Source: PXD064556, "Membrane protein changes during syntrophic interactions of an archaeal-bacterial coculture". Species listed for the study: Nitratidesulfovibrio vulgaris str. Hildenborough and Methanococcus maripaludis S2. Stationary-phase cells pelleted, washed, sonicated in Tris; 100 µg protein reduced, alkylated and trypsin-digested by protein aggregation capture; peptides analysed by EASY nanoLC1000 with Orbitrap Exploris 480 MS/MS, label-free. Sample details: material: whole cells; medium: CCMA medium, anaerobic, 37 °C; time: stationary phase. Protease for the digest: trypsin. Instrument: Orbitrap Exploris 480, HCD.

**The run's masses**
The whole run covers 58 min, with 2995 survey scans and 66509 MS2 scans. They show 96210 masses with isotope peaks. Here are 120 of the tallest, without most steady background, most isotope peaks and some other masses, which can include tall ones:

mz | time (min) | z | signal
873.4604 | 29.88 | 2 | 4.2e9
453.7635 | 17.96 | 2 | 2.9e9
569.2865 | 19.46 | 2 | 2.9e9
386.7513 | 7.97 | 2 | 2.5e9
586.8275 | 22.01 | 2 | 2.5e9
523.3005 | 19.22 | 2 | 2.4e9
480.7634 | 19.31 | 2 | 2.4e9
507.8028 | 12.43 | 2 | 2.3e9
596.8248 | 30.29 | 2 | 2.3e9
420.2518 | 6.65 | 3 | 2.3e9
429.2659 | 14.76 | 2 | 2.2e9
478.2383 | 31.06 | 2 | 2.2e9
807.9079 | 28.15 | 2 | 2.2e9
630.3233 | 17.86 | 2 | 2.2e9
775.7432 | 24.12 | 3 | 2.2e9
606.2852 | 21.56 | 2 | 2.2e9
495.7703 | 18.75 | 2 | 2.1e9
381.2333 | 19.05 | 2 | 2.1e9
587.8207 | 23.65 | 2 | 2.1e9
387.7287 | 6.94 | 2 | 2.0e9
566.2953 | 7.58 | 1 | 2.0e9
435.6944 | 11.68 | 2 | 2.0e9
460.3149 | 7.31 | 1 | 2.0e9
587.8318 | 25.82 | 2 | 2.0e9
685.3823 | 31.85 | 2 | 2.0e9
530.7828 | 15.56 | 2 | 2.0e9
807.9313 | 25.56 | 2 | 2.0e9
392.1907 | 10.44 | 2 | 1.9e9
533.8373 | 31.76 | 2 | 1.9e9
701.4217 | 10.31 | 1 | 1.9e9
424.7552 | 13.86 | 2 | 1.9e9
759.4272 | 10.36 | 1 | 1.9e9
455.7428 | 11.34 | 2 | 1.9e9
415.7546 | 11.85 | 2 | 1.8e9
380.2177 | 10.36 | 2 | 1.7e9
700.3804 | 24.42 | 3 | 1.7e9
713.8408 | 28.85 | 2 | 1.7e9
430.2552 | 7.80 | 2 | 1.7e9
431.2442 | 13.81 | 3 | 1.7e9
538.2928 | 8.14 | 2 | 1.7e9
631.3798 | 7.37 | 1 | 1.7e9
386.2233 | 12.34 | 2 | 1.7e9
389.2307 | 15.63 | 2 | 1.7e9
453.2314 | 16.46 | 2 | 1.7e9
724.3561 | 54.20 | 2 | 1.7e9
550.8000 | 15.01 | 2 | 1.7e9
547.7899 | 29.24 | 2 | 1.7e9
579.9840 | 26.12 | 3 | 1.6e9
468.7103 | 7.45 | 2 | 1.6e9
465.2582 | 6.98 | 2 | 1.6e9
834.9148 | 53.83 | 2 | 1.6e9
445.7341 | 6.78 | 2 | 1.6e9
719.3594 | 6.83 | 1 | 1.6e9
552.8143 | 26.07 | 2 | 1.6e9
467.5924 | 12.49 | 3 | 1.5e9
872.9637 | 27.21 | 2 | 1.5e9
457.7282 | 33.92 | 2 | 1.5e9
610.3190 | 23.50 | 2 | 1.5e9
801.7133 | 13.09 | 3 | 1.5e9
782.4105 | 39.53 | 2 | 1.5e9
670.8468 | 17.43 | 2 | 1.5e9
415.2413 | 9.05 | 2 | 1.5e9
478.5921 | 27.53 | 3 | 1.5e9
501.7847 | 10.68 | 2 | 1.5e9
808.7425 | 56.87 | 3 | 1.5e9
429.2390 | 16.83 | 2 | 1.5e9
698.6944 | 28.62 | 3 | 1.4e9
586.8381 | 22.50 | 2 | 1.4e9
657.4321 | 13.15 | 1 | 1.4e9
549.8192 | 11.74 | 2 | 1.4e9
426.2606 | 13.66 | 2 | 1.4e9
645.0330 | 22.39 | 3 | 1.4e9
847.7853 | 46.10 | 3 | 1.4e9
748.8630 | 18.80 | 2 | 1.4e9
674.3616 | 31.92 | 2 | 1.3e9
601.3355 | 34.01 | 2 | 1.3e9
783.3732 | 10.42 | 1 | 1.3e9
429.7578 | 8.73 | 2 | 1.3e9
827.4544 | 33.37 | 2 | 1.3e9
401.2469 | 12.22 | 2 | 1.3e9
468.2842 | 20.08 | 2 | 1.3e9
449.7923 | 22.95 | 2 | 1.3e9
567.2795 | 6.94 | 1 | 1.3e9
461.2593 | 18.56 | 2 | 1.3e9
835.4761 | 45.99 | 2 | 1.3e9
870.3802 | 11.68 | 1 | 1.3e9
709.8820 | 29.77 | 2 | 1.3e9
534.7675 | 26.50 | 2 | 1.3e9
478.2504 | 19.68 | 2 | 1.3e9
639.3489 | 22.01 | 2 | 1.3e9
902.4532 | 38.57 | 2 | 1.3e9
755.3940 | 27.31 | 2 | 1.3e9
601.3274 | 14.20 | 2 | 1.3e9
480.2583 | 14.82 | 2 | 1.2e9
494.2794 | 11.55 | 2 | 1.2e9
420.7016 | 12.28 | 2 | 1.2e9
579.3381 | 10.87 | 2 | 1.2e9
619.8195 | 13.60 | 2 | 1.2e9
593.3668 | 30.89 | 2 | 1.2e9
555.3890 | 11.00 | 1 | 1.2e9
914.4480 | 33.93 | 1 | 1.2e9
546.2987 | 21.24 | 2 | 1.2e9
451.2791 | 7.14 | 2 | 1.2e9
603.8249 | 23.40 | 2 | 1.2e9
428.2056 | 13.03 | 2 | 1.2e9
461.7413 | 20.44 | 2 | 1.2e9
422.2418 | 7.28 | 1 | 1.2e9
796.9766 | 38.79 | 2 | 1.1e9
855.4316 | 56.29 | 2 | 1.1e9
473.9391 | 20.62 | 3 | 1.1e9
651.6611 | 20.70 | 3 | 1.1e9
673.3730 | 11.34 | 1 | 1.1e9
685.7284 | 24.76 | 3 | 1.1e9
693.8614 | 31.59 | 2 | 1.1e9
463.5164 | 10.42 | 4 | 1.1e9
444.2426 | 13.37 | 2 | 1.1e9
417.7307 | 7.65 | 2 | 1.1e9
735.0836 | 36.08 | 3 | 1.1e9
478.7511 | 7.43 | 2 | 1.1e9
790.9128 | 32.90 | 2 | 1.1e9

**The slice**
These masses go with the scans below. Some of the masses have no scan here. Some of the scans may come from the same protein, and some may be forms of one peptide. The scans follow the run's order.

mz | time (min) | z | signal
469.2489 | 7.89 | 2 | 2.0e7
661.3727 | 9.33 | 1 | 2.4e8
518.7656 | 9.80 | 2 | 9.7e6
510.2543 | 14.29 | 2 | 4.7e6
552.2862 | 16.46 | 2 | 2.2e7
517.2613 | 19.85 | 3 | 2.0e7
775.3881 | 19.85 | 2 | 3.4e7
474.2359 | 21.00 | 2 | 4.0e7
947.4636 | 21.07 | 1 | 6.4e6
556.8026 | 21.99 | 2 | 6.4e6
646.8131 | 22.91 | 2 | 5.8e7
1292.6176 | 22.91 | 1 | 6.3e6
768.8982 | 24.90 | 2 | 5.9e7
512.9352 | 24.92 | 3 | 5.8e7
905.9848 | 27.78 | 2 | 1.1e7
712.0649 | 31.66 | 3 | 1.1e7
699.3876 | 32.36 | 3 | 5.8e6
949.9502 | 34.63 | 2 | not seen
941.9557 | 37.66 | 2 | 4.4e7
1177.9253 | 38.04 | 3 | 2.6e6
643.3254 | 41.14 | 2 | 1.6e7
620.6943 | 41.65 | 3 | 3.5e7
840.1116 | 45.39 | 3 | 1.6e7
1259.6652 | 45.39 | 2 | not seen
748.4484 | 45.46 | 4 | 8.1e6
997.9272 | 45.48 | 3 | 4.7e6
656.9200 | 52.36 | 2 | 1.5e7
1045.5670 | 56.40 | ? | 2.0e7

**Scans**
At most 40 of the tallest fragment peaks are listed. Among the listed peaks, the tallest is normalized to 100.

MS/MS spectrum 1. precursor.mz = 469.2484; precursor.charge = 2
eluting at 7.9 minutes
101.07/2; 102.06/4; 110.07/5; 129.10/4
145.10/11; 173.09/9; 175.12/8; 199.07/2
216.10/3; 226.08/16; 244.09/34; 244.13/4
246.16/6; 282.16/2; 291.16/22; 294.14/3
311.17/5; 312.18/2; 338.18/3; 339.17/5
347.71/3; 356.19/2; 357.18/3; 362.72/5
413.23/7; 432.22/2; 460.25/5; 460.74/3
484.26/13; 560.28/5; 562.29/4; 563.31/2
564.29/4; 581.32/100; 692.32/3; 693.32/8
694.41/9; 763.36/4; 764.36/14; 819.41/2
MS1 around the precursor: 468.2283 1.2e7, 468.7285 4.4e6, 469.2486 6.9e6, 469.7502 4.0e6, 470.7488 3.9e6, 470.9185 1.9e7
Peptide: ENLPATHR
How sure: 0.99
Other candidates: none
From: Molybdopterin molybdenumtransferase (DVU_0951, Q72DH8, Nitratidesulfovibrio vulgaris)
Fragment matches: 175.12 y1, 413.23 y3, 484.26 y4, 581.32 y5, 291.16 y5^2, 347.71 y6^2, 244.09 b2, 357.18 b3, 563.31 y5-H2O, 564.29 y5-NH3, 282.16 y5-H2O^2, 226.08 b2-H2O, 339.17 b3-H2O, 102.06 a1, 216.10 a2, 460.25 parent-H2O^2, 145.10 internal AT-CO, 173.09 internal AT, 110.07 imm. H

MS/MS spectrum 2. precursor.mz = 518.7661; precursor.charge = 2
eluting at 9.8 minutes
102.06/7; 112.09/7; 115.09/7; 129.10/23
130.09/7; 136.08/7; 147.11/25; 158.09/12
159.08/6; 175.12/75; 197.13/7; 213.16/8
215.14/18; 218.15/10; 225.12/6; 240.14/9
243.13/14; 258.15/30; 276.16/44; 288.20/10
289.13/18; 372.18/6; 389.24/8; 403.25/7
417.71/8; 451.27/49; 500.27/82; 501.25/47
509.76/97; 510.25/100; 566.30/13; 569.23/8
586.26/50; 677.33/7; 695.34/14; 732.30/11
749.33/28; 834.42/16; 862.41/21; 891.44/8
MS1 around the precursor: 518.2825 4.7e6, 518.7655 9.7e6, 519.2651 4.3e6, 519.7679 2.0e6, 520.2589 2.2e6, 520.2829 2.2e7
Peptide: QGREDYIR
How sure: 0.99
Other candidates: none
From: Molybdopterin molybdenumtransferase (DVU_0951, Q72DH8, Nitratidesulfovibrio vulgaris)
Fragment matches: 175.12 y1, 288.20 y2, 451.27 y3, 566.30 y4, 695.34 y5, 586.26 b5, 749.33 b6, 862.41 b7, 677.33 y5-H2O, 834.42 y6-NH3, 417.71 y6-NH3^2, 891.44 y7-NH3, 569.23 b5-NH3, 732.30 b6-NH3, 158.09 a2, 509.76 parent-H2O^2, 510.25 parent-NH3^2, 102.06 imm. E, 112.09 imm. R-NH3, 136.08 imm. Y

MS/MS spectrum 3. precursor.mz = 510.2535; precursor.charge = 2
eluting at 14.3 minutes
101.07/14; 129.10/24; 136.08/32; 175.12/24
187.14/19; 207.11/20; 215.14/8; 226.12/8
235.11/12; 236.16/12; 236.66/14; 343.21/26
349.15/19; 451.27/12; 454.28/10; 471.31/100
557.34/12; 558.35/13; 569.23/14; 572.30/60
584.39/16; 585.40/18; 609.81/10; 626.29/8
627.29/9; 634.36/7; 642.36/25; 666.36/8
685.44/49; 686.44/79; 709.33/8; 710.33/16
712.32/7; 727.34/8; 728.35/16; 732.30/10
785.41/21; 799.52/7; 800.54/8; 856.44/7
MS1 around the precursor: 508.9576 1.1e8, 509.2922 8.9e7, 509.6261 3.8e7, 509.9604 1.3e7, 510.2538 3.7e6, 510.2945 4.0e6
Relative to scan 2, the neutral mass is about 17.03 Da lighter. Shared peaks include that scan's y1 and y3. Moved by the same mass: that scan's b5 to 569.23, b6 to 732.30.
Peptide: (-17.03)-QGREDYIR
How sure: 0.90
Other candidates: none
From: Molybdopterin molybdenumtransferase (DVU_0951, Q72DH8, Nitratidesulfovibrio vulgaris)
Fragment matches: 175.12 y1, 451.27 y3, 569.23 b5, 732.30 b6, 101.07 imm. Q, 136.08 imm. Y
Likely co-fragmented peptide: NPQTGQTITIPARK (3+), giving 471.31 y4, 626.29 b6, 685.44 y6, 727.34 b7

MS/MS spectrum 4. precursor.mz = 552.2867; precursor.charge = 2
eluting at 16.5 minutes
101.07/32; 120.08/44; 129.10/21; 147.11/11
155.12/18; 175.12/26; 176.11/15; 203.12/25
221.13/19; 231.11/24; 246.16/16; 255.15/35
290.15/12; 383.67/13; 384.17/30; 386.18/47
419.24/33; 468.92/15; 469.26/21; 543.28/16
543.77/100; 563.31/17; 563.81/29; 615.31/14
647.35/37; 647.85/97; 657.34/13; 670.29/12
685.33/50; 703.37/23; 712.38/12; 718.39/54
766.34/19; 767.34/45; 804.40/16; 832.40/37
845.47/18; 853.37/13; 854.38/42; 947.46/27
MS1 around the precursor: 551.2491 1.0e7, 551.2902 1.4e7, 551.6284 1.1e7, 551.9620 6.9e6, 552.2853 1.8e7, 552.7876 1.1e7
Peptide: RGGDLGEFPR
How sure: 0.99
Other candidates: none
From: Peptidyl-prolyl cis-trans isomerase C (ppiC, Q72C14, Nitratidesulfovibrio vulgaris)
Fragment matches: 175.12 y1, 419.24 y3, 718.39 y6, 947.46 y9, 386.18 b4, 685.33 b7, 832.40 b8, 255.15 y2-NH3, 657.34 a7, 804.40 a8, 543.28 parent-H2O^2, 543.77 parent-NH3^2, 120.08 imm. F

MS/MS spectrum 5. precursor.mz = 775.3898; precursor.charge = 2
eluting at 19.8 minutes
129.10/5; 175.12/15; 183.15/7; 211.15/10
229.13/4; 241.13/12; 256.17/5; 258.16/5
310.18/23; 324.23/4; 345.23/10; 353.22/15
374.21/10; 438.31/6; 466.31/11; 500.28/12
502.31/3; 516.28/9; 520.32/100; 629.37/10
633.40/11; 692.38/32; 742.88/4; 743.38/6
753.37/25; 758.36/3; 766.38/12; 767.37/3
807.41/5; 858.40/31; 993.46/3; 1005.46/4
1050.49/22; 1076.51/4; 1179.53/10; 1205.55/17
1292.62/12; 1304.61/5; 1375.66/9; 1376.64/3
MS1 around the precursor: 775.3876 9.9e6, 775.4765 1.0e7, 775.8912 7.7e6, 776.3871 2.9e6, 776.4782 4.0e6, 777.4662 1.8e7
Peptide: TRIEGGEDFAEVAR
How sure: 0.99
Other candidates: none
From: Peptidyl-prolyl cis-trans isomerase C (ppiC, Q72C14, Nitratidesulfovibrio vulgaris)
Fragment matches: 175.12 y1, 345.23 y3, 692.38 y6, 807.41 y7, 993.46 y9, 1050.49 y10, 1179.53 y11, 1292.62 y12, 258.16 b2, 500.28 b4, 743.38 b7, 858.40 b8, 1005.46 b9, 1076.51 b10, 1205.55 b11, 1304.61 b12, 1375.66 b13, 229.13 y2-NH3, 241.13 b2-NH3, 766.38 parent-H2O^2

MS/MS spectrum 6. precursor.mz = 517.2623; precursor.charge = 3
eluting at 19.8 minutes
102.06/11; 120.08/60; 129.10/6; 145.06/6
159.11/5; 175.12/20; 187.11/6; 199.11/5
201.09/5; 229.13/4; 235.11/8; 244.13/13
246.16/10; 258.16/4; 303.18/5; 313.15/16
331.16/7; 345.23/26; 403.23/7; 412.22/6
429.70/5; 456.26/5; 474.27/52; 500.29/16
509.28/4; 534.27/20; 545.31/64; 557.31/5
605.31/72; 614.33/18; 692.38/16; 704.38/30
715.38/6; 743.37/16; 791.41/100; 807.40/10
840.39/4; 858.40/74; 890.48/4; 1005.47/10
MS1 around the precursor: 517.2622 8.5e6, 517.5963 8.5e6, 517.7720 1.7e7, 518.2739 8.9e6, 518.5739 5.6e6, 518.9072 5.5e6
Same neutral mass as scan 5, in a different charge state and at about the same time. The peaks in common include scan 5's b4, b7, b8, b9, y1, y3, y6 and y7.
Peptide: TRIEGGEDFAEVAR
How sure: 0.99
Other candidates: none
From: Peptidyl-prolyl cis-trans isomerase C (ppiC, Q72C14, Nitratidesulfovibrio vulgaris)
Fragment matches: 175.12 y1, 246.16 y2, 345.23 y3, 474.27 y4, 545.31 y5, 692.38 y6, 807.40 y7, 258.16 b2, 500.29 b4, 557.31 b5, 614.33 b6, 743.37 b7, 858.40 b8, 429.70 b8^2, 1005.47 b9, 229.13 y2-NH3, 456.26 y4-H2O, 840.39 b8-H2O, 715.38 a7, 201.09 internal AE, 102.06 imm. E, 120.08 imm. F
Likely co-fragmented peptide: SGVSVAMVER (2+), giving 145.06 b2, 244.13 b3, 331.16 b4, 403.23 y3, 534.27 y4, 605.31 y5, 704.38 y6, 791.41 y7, 890.48 y8

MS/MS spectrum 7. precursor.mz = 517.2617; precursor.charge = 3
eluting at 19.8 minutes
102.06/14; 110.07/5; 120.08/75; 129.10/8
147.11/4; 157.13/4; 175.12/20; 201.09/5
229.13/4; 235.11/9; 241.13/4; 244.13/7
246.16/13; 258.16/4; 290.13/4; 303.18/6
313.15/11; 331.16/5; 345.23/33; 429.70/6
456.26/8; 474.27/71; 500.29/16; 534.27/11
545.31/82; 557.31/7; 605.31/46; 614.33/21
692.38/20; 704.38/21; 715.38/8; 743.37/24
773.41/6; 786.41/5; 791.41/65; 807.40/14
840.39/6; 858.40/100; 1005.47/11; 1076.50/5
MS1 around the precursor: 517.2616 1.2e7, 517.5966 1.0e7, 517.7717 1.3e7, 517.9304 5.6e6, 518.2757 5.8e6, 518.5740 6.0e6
Same neutral mass as scan 5, at another charge and at about the same time. The peaks in common include scan 5's b7, b8, b9, b10, y1, y3, y6 and y7.
Peptide: TRIEGGEDFAEVAR
How sure: 0.99
Other candidates: none
From: Peptidyl-prolyl cis-trans isomerase C (ppiC, Q72C14, Nitratidesulfovibrio vulgaris)
Fragment matches: 175.12 y1, 246.16 y2, 345.23 y3, 474.27 y4, 545.31 y5, 692.38 y6, 807.40 y7, 258.16 b2, 500.29 b4, 557.31 b5, 614.33 b6, 743.37 b7, 858.40 b8, 429.70 b8^2, 1005.47 b9, 1076.50 b10, 229.13 y2-NH3, 456.26 y4-H2O, 241.13 b2-NH3, 840.39 b8-H2O, 715.38 a7, 201.09 internal AE, 102.06 imm. E, 120.08 imm. F
Likely co-fragmented peptide: SGVSVAMVER (2+), giving 244.13 b3, 331.16 b4, 534.27 y4, 605.31 y5, 704.38 y6, 791.41 y7

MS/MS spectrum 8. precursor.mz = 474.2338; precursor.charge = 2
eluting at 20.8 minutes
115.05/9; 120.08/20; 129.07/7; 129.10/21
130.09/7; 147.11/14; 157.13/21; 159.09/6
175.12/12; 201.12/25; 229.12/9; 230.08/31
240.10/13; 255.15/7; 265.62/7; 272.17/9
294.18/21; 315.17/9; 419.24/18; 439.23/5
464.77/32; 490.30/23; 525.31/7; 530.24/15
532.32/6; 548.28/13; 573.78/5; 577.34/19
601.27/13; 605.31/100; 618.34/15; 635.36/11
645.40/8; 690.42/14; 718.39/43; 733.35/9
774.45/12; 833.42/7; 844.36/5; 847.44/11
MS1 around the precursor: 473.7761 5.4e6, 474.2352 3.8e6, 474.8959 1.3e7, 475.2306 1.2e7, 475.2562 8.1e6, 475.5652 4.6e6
Relative to scan 4, the neutral mass is about 156.11 Da lighter. The peaks in common include that scan's y1, y3 and y6. Shifted by that mass: that scan's b4 to 230.08 (b3 here).
Peptide: GGDLGEFPR
How sure: 0.99
Other candidates: none
From: Peptidyl-prolyl cis-trans isomerase C (ppiC, Q72C14, Nitratidesulfovibrio vulgaris)
Fragment matches: 175.12 y1, 272.17 y2, 419.24 y3, 548.28 y4, 605.31 y5, 718.39 y6, 833.42 y7, 115.05 b2, 230.08 b3, 255.15 y2-NH3, 201.12 internal DL-CO, 229.12 internal DL, 120.08 imm. F

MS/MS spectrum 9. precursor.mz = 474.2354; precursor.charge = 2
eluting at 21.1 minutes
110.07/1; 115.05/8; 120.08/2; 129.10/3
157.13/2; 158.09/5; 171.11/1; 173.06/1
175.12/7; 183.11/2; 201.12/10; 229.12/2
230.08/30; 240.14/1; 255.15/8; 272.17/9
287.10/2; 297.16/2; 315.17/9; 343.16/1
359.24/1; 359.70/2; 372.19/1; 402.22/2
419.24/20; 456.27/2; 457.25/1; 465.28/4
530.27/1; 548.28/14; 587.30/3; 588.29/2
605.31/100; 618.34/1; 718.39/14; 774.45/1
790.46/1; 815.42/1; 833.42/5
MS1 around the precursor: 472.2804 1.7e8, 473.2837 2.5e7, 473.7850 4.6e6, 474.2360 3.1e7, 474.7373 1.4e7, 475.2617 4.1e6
The same precursor as scan 8 and at about the same time. Recurring here: scan 8's b3, y1, y2, y3, y4, y5, y6 and y7.
Peptide: GGDLGEFPR
How sure: 0.99
Other candidates: none
From: Peptidyl-prolyl cis-trans isomerase C (ppiC, Q72C14, Nitratidesulfovibrio vulgaris)
Fragment matches: 175.12 y1, 272.17 y2, 419.24 y3, 548.28 y4, 605.31 y5, 718.39 y6, 359.70 y6^2, 833.42 y7, 115.05 b2, 230.08 b3, 343.16 b4, 158.09 y1-NH3, 255.15 y2-NH3, 402.22 y3-NH3, 530.27 y4-H2O, 587.30 y5-H2O, 315.17 a4, 171.11 internal LG, 173.06 internal GD, 201.12 internal DL-CO, 229.12 internal DL, 120.08 imm. F

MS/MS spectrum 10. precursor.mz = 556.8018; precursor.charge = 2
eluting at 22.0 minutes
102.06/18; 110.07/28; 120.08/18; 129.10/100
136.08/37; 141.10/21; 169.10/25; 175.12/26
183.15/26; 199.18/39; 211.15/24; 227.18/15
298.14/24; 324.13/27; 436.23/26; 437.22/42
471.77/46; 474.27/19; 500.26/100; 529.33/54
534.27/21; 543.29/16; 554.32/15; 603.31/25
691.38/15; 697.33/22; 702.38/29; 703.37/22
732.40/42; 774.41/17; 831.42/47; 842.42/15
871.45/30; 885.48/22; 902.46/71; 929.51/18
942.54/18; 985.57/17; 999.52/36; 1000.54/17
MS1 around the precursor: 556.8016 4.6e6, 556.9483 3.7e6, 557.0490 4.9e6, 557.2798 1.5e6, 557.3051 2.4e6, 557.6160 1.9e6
Peptide: IPAEVEGLER
How sure: 0.99
Other candidates: none
From: Molybdopterin molybdenumtransferase (DVU_0951, Q72DH8, Nitratidesulfovibrio vulgaris)
Fragment matches: 175.12 y1, 474.27 y4, 603.31 y5, 702.38 y6, 831.42 y7, 902.46 y8, 999.52 y9, 500.26 y9^2, 211.15 b2, 183.15 a2, 298.14 internal PAE, 102.06 imm. E
Likely co-fragmented peptide: AHDLPYTPAEKALNE (3+), giving 324.13 b3, 437.22 b4, 534.27 b5, 697.33 b6, 774.41 y7

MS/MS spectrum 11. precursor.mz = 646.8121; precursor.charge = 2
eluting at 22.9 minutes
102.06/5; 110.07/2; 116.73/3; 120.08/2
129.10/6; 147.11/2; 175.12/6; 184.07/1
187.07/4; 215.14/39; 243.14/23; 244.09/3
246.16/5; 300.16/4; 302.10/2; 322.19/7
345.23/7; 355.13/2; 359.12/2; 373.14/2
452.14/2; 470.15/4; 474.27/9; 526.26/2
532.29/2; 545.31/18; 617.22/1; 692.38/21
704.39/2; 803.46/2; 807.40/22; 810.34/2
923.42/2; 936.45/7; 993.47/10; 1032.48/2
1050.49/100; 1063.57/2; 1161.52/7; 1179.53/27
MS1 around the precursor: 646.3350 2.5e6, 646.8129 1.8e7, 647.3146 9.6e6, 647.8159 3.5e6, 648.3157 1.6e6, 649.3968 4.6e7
Relative to scan 7, the neutral mass is about 257.15 Da lighter. Shared peaks include that scan's y1, y2, y3, y4, y5, y6 and y7. Shifted by that mass: that scan's b4 to 243.14 (b2 here), b5 to 300.16 (b3 here).
Peptide: IEGGEDFAEVAR
How sure: 0.99
Other candidates: none
From: Peptidyl-prolyl cis-trans isomerase C (ppiC, Q72C14, Nitratidesulfovibrio vulgaris)
Fragment matches: 175.12 y1, 246.16 y2, 345.23 y3, 474.27 y4, 545.31 y5, 692.38 y6, 807.40 y7, 936.45 y8, 993.47 y9, 1050.49 y10, 1179.53 y11, 243.14 b2, 300.16 b3, 1032.48 y10-H2O, 1161.52 y11-H2O, 215.14 a2, 187.07 internal EG, 244.09 internal EGG, 302.10 internal GED, 359.12 internal GGED, 373.14 internal EGGE, 102.06 imm. E, 120.08 imm. F

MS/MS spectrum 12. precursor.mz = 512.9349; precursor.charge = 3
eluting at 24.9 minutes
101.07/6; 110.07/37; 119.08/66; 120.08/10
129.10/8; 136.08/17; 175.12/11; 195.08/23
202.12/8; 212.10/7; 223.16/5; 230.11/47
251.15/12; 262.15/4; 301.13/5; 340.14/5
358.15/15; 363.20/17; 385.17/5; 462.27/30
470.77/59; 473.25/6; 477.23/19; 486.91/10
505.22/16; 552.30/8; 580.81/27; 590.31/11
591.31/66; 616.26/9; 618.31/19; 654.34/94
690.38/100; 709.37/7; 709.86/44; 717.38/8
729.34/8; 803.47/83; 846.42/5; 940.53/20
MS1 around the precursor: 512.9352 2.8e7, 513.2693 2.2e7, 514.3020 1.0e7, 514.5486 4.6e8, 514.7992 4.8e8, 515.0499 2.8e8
Peptide: TQFGYHLVEVTSR
How sure: 0.99
Other candidates: none
From: Peptidyl-prolyl cis-trans isomerase C (ppiC, Q72C14, Nitratidesulfovibrio vulgaris)
Fragment matches: 175.12 y1, 262.15 y2, 363.20 y3, 462.27 y4, 591.31 y5, 690.38 y6, 803.47 y7, 940.53 y8, 470.77 y8^2, 552.30 y9^2, 580.81 y10^2, 654.34 y11^2, 230.11 b2, 709.37 y12-H2O^2, 709.86 y12-NH3^2, 212.10 b2-H2O, 202.12 a2, 223.16 internal HL-CO, 251.15 internal HL, 301.13 internal YH, 358.15 internal GYH, 505.22 internal FGYH, 101.07 imm. Q, 110.07 imm. H, 120.08 imm. F, 136.08 imm. Y

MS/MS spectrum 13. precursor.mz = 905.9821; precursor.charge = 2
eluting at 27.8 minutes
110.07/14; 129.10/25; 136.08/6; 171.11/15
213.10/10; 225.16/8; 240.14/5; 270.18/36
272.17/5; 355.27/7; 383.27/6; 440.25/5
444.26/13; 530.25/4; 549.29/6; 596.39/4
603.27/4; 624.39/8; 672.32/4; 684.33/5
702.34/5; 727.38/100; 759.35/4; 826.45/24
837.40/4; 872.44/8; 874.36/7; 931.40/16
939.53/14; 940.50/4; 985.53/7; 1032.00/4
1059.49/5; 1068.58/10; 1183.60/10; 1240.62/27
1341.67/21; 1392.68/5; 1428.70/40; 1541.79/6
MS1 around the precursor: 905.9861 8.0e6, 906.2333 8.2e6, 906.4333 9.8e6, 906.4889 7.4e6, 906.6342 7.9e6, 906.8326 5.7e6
Peptide: VAVISTGDELVPADATPR
How sure: 0.99
Other candidates: none
From: Molybdopterin molybdenumtransferase (DVU_0951, Q72DH8, Nitratidesulfovibrio vulgaris)
Fragment matches: 272.17 y2, 444.26 y4, 727.38 y7, 826.45 y8, 939.53 y9, 1068.58 y10, 1183.60 y11, 1240.62 y12, 1341.67 y13, 1428.70 y14, 1541.79 y15, 171.11 b2, 270.18 b3, 383.27 b4, 872.44 b9, 985.53 b10, 355.27 a4

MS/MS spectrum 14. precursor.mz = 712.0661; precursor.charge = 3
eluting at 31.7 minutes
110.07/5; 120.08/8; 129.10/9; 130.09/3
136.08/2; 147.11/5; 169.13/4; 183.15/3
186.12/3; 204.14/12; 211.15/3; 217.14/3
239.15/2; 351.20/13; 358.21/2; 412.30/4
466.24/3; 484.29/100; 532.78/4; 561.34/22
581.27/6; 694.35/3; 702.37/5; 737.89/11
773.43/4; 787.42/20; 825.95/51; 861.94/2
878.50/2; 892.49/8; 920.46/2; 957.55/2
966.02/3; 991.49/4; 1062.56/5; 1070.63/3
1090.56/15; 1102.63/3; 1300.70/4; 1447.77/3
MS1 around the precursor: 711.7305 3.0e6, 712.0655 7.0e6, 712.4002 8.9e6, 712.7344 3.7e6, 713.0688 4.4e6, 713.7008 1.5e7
Peptide: VRLDPRPDDLPEAVPLFGK
How sure: 0.99
Other candidates: none
From: Molybdopterin molybdenumtransferase (DVU_0951, Q72DH8, Nitratidesulfovibrio vulgaris)
Fragment matches: 147.11 y1, 204.14 y2, 351.20 y3, 561.34 y5, 957.55 y9, 1070.63 y10, 1300.70 y12, 825.95 y15^2, 484.29 b4, 532.78 b9^2, 702.37 b12^2, 737.89 b13^2, 787.42 b14^2, 892.49 b16^2, 966.02 b17^2, 129.10 y1-H2O, 130.09 y1-NH3, 186.12 y2-H2O, 239.15 b2-NH3, 183.15 internal LP-CO, 211.15 internal LP, 358.21 internal PLF, 466.24 internal DPRP, 581.27 internal PRPDD, 694.35 internal PRPDDL, 120.08 imm. F

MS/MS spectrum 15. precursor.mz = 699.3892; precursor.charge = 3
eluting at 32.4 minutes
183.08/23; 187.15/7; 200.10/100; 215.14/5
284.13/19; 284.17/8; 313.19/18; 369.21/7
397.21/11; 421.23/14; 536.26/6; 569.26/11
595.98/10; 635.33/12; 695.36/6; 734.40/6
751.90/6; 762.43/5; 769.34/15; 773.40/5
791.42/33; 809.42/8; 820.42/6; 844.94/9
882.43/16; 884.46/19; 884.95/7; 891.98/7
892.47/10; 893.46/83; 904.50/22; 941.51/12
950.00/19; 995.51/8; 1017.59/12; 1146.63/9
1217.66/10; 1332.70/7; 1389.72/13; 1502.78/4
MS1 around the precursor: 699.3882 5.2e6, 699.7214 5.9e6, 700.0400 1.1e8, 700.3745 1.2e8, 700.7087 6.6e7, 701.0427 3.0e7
Peptide: TLVGSDGVVRIPAEVEGLER
How sure: 0.60
Other candidates: none
From: Molybdopterin molybdenumtransferase (DVU_0951, Q72DH8, Nitratidesulfovibrio vulgaris), if the peptide is right
Fragment matches: 762.43 y14^2, 891.98 y17^2, 941.51 y18^2, 215.14 b2, 884.46 y8-H2O, 187.15 a2
Likely co-fragmented peptide: AQLPADLGDAEILGVVDHHK (3+), giving 200.10 b2, 284.17 y2, 313.19 b3, 421.23 y3, 536.26 y4, 635.33 y5, 791.42 y7, 904.50 y8, 1017.59 y9, 1217.66 y11, 1332.70 y12, 1389.72 y13

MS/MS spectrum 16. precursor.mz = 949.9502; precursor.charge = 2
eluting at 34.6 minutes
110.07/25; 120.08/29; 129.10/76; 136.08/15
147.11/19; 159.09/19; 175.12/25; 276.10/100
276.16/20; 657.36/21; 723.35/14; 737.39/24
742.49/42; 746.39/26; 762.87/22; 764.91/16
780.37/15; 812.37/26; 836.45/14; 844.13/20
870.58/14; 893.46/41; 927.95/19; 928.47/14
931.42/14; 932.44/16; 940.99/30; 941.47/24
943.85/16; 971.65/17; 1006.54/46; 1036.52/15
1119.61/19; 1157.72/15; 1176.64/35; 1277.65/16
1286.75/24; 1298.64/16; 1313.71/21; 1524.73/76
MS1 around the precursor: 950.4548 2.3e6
Peptide: GAM(+15.99)VPEFDEAVFTGEVGK
How sure: 0.90
Other candidates: none
From: Peptidyl-prolyl cis-trans isomerase C (ppiC, Q72C14, Nitratidesulfovibrio vulgaris)
Fragment matches: 147.11 y1, 737.39 y7, 1298.64 y12, 1524.73 y14, 762.87 y14^2, 276.10 b3, 129.10 y1-H2O, 120.08 imm. F
Likely co-fragmented peptide: AALDSGAHGIIFPMIETR (2+), giving 175.12 y1, 723.35 b8, 746.39 y6, 893.46 b10, 1006.54 b11, 1176.64 y10, 1313.71 y11

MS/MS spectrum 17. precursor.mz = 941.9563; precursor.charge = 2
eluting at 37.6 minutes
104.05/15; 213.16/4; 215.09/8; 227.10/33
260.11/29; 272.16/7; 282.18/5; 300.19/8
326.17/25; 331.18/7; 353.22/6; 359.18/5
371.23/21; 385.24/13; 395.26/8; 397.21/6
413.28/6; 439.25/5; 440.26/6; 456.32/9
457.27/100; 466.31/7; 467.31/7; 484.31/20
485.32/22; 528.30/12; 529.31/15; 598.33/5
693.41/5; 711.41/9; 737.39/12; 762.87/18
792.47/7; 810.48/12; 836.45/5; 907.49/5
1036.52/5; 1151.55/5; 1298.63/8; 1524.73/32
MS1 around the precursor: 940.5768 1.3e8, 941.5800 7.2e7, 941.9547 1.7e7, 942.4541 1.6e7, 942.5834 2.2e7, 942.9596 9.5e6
Relative to scan 16, this peptide measures about 15.99 Da lighter. Recurring here: that scan's y7, y12, y14 and y14^2. Shifted by that mass: that scan's b3 to 260.11.
Peptide: GAMVPEFDEAVFTGEVGK
How sure: 0.90
Other candidates: none
From: Peptidyl-prolyl cis-trans isomerase C (ppiC, Q72C14, Nitratidesulfovibrio vulgaris)
Fragment matches: 737.39 y7, 836.45 y8, 907.49 y9, 1151.55 y11, 1298.63 y12, 1524.73 y14, 762.87 y14^2, 260.11 b3, 359.18 b4, 331.18 a4, 326.17 internal VPE, 104.05 imm. M

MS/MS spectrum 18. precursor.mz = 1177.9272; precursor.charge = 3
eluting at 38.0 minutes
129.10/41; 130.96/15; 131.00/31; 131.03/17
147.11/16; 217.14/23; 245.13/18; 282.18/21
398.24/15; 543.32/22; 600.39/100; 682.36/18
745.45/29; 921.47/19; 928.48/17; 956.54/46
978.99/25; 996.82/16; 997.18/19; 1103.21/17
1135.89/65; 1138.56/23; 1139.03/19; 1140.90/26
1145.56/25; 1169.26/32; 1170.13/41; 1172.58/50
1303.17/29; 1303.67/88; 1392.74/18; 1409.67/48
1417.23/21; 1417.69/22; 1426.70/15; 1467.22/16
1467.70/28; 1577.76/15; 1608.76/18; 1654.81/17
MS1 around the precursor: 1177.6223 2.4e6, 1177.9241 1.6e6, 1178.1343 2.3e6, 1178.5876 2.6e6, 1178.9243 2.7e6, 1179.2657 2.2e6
Peptide: not identified

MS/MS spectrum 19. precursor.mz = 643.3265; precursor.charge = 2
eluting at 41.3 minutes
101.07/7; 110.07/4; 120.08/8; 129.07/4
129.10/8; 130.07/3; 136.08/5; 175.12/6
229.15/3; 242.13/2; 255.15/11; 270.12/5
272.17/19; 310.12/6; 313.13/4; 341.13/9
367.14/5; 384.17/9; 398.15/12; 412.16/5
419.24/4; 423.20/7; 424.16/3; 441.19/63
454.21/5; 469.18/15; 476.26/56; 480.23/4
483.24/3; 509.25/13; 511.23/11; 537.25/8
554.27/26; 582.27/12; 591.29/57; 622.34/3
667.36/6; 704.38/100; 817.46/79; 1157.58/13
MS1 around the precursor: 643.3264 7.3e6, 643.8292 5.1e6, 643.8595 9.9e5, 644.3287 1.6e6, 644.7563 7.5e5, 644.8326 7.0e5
Peptide: unknown

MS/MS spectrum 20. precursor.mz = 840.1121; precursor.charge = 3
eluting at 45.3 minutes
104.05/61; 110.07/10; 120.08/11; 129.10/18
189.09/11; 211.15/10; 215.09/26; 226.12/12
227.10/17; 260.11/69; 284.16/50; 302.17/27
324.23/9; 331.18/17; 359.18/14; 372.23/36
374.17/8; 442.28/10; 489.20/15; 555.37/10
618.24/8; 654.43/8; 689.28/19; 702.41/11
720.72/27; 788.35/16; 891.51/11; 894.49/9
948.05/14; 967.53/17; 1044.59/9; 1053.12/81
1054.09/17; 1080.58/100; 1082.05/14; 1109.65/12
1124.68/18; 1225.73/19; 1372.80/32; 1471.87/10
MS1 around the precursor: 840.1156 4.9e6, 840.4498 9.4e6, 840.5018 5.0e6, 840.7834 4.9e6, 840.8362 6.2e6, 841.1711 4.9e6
Relative to scan 17, this peptide measures about 635.42 Da heavier. The peaks in common include that scan's b3 and b4. Shifted by that mass, divided by the ion's charge: scan 17's y7 to 1372.80 (y13 here), y8 to 1471.87 (y14 here), y14^2 to 1080.58 (y20^2 here).
Peptide: GAMVPEFDEAVFTGEVGKVLGPIR
How sure: 0.90
Other candidates: none
From: Peptidyl-prolyl cis-trans isomerase C (ppiC, Q72C14, Nitratidesulfovibrio vulgaris)
Fragment matches: 442.28 y4, 555.37 y5, 654.43 y6, 1124.68 y11, 1225.73 y12, 1372.80 y13, 1471.87 y14, 967.53 y18^2, 1080.58 y20^2, 260.11 b3, 359.18 b4, 331.18 a4, 211.15 internal PI, 227.10 internal PE, 374.17 internal PEF, 489.20 internal PEFD, 618.24 internal PEFDE, 689.28 internal PEFDEA, 104.05 imm. M, 120.08 imm. F

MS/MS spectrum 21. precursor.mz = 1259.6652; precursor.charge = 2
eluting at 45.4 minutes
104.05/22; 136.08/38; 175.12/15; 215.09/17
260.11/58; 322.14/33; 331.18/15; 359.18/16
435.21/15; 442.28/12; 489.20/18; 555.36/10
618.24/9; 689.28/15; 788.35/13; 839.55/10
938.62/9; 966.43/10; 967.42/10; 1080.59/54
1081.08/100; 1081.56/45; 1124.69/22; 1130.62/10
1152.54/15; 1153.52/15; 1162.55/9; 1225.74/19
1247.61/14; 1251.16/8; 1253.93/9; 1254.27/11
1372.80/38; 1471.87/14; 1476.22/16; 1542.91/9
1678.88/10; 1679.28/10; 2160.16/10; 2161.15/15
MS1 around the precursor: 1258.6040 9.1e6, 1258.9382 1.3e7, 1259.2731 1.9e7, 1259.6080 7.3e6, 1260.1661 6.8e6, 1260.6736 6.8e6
The same neutral mass as scan 20, at another charge and at about the same time. Shared peaks include that scan's b4, y4, y5, y11, y12, y13, y14 and y20^2.
Peptide: GAMVPEFDEAVFTGEVGKVLGPIR
How sure: 0.99
Other candidates: none
From: Peptidyl-prolyl cis-trans isomerase C (ppiC, Q72C14, Nitratidesulfovibrio vulgaris)
Fragment matches: 175.12 y1, 442.28 y4, 555.36 y5, 839.55 y8, 938.62 y9, 1124.69 y11, 1225.74 y12, 1372.80 y13, 1471.87 y14, 1542.91 y15, 2160.16 y20, 1080.59 y20^2, 260.11 b3, 359.18 b4, 331.18 a4, 1251.16 parent-NH3^2, 489.20 internal PEFD, 618.24 internal PEFDE, 689.28 internal PEFDEA, 104.05 imm. M, 2161.15 y20 M+1

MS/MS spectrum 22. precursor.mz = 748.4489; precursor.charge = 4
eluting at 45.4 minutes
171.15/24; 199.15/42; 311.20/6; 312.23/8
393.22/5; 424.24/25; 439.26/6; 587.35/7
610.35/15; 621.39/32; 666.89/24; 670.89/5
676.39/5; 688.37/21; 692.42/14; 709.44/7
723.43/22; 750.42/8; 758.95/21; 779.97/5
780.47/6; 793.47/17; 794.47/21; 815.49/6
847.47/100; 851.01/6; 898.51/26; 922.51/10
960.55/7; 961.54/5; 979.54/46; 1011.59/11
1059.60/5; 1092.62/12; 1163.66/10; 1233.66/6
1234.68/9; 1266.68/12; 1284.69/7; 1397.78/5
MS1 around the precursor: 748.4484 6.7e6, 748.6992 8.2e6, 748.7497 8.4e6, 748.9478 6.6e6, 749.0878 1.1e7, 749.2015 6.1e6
Peptide: VVLPAGTLLRPQEVGLLAALGETAPLVHR
How sure: 0.90
Other candidates: none
From: Molybdopterin molybdenumtransferase (DVU_0951, Q72DH8, Nitratidesulfovibrio vulgaris)
Fragment matches: 621.39 y5, 311.20 y5^2, 692.42 y6, 793.47 y7, 922.51 y8, 979.54 y9, 1092.62 y10, 1163.66 y11, 199.15 b2, 312.23 b3, 171.15 a2
Likely co-fragmented peptide: KSMIEVPLIDGTLPYEILGR (3+), giving 587.35 y5, 688.37 b6, 750.42 y6, 847.47 y7, 898.51 b8, 960.55 y8, 1011.59 b9, 1233.66 y11, 1284.69 b12, 1397.78 b13

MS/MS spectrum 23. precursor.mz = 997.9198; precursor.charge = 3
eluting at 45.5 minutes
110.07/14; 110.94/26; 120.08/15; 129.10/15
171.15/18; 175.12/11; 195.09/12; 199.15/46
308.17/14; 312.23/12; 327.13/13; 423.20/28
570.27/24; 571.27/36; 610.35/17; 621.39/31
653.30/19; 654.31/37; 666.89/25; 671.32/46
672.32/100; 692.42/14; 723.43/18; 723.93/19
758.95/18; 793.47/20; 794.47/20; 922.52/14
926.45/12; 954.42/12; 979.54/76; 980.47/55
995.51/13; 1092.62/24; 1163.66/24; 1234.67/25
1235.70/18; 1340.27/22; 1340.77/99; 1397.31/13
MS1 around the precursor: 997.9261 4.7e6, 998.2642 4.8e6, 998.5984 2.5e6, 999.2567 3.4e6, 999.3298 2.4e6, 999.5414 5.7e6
Against scan 22, the neutral mass is about 0.97 Da heavier. Recurring here: that scan's b3, y5, y6, y7, y8, y9, y10 and y11.
Peptide: VVLPAGTLLRPQ(+0.98)EVGLLAALGETAPLVHR
How sure: 0.65
Other candidates: none
From: Molybdopterin molybdenumtransferase (DVU_0951, Q72DH8, Nitratidesulfovibrio vulgaris), if the peptide is right
Fragment matches: 175.12 y1, 621.39 y5, 692.42 y6, 793.47 y7, 922.52 y8, 979.54 y9, 1092.62 y10, 1163.66 y11, 1397.31 y27^2, 199.15 b2, 312.23 b3, 171.15 a2, 110.07 imm. H, 794.47 y7 M+1

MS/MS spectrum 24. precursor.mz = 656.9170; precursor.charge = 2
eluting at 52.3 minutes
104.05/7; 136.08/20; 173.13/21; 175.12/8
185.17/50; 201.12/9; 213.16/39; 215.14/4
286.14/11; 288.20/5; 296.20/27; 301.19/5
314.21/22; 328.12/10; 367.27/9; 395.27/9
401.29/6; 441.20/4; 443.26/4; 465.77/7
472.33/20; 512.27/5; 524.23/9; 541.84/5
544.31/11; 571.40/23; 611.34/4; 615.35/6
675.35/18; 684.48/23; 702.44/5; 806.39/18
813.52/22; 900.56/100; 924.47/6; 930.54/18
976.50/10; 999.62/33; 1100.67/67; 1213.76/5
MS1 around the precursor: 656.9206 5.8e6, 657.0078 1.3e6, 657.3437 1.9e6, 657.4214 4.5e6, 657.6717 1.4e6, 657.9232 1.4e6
Peptide: VLTVSELVALLR
How sure: 0.99
Other candidates: none
From: Molybdopterin molybdenumtransferase (DVU_0951, Q72DH8, Nitratidesulfovibrio vulgaris)
Fragment matches: 175.12 y1, 288.20 y2, 401.29 y3, 472.33 y4, 571.40 y5, 684.48 y6, 813.52 y7, 900.56 y8, 999.62 y9, 1100.67 y10, 1213.76 y11, 213.16 b2, 314.21 b3, 541.84 y10-H2O^2, 296.20 b3-H2O, 395.27 b4-H2O, 611.34 b6-H2O, 185.17 a2, 173.13 internal TV-CO, 201.12 internal TV, 215.14 internal LT
Likely co-fragmented peptide: GSPFSGILYAGLMMTAAGPK (3+), giving 301.19 y3, 443.26 y5, 544.31 y6, 675.35 y7, 806.39 y8, 976.50 y10

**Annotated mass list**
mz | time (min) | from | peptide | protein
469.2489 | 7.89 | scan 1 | ENLPATHR | Molybdopterin molybdenumtransferase (Q72DH8)
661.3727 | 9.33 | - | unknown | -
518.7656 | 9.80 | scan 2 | QGREDYIR | Molybdopterin molybdenumtransferase (Q72DH8)
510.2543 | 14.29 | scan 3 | (-17.03)-QGREDYIR | Molybdopterin molybdenumtransferase (Q72DH8)
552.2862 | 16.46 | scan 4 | RGGDLGEFPR | ppiC
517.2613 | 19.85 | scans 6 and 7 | TRIEGGEDFAEVAR | ppiC
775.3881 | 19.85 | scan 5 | TRIEGGEDFAEVAR | ppiC
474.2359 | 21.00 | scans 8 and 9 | GGDLGEFPR | ppiC
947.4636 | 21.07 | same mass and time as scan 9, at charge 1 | GGDLGEFPR | ppiC
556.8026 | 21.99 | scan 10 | IPAEVEGLER | Molybdopterin molybdenumtransferase (Q72DH8)
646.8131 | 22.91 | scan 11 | IEGGEDFAEVAR | ppiC
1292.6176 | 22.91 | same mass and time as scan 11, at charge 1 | IEGGEDFAEVAR | ppiC
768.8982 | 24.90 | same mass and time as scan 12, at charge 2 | TQFGYHLVEVTSR | ppiC
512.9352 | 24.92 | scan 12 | TQFGYHLVEVTSR | ppiC
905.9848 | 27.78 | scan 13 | VAVISTGDELVPADATPR | Molybdopterin molybdenumtransferase (Q72DH8)
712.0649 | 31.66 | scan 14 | VRLDPRPDDLPEAVPLFGK | Molybdopterin molybdenumtransferase (Q72DH8)
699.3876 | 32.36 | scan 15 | TLVGSDGVVRIPAEVEGLER (uncertain) | Molybdopterin molybdenumtransferase (Q72DH8), if the peptide is right
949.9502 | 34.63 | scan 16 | GAM(+15.99)VPEFDEAVFTGEVGK | ppiC
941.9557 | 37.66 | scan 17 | GAMVPEFDEAVFTGEVGK | ppiC
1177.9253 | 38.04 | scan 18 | unknown | -
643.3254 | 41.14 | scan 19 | unknown | -
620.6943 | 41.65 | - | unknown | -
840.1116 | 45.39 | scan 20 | GAMVPEFDEAVFTGEVGKVLGPIR | ppiC
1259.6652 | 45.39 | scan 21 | GAMVPEFDEAVFTGEVGKVLGPIR | ppiC
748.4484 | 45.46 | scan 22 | VVLPAGTLLRPQEVGLLAALGETAPLVHR | Molybdopterin molybdenumtransferase (Q72DH8)
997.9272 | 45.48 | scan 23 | VVLPAGTLLRPQ(+0.98)EVGLLAALGETAPLVHR (uncertain) | Molybdopterin molybdenumtransferase (Q72DH8), if the peptide is right
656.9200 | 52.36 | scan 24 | VLTVSELVALLR | Molybdopterin molybdenumtransferase (Q72DH8)
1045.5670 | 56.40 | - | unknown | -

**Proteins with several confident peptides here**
- Scans 1, 2, 3, 10, 13, 14, 22 and 24: 7 peptides of Molybdopterin molybdenumtransferase (DVU_0951, Q72DH8, Nitratidesulfovibrio vulgaris). These scans cover residues 8-19, 76-83, 182-210, 214-231, 382-408 and 424-433 of its 445 residues. Scans 15 and 23 may belong here too.
- Scans 4, 5, 6, 7, 8, 9, 11, 12, 16, 17, 20 and 21: 7 peptides of Peptidyl-prolyl cis-trans isomerase C (ppiC, Q72C14, Nitratidesulfovibrio vulgaris). These scans cover residues 22-35 and 45-91 of its 94 residues.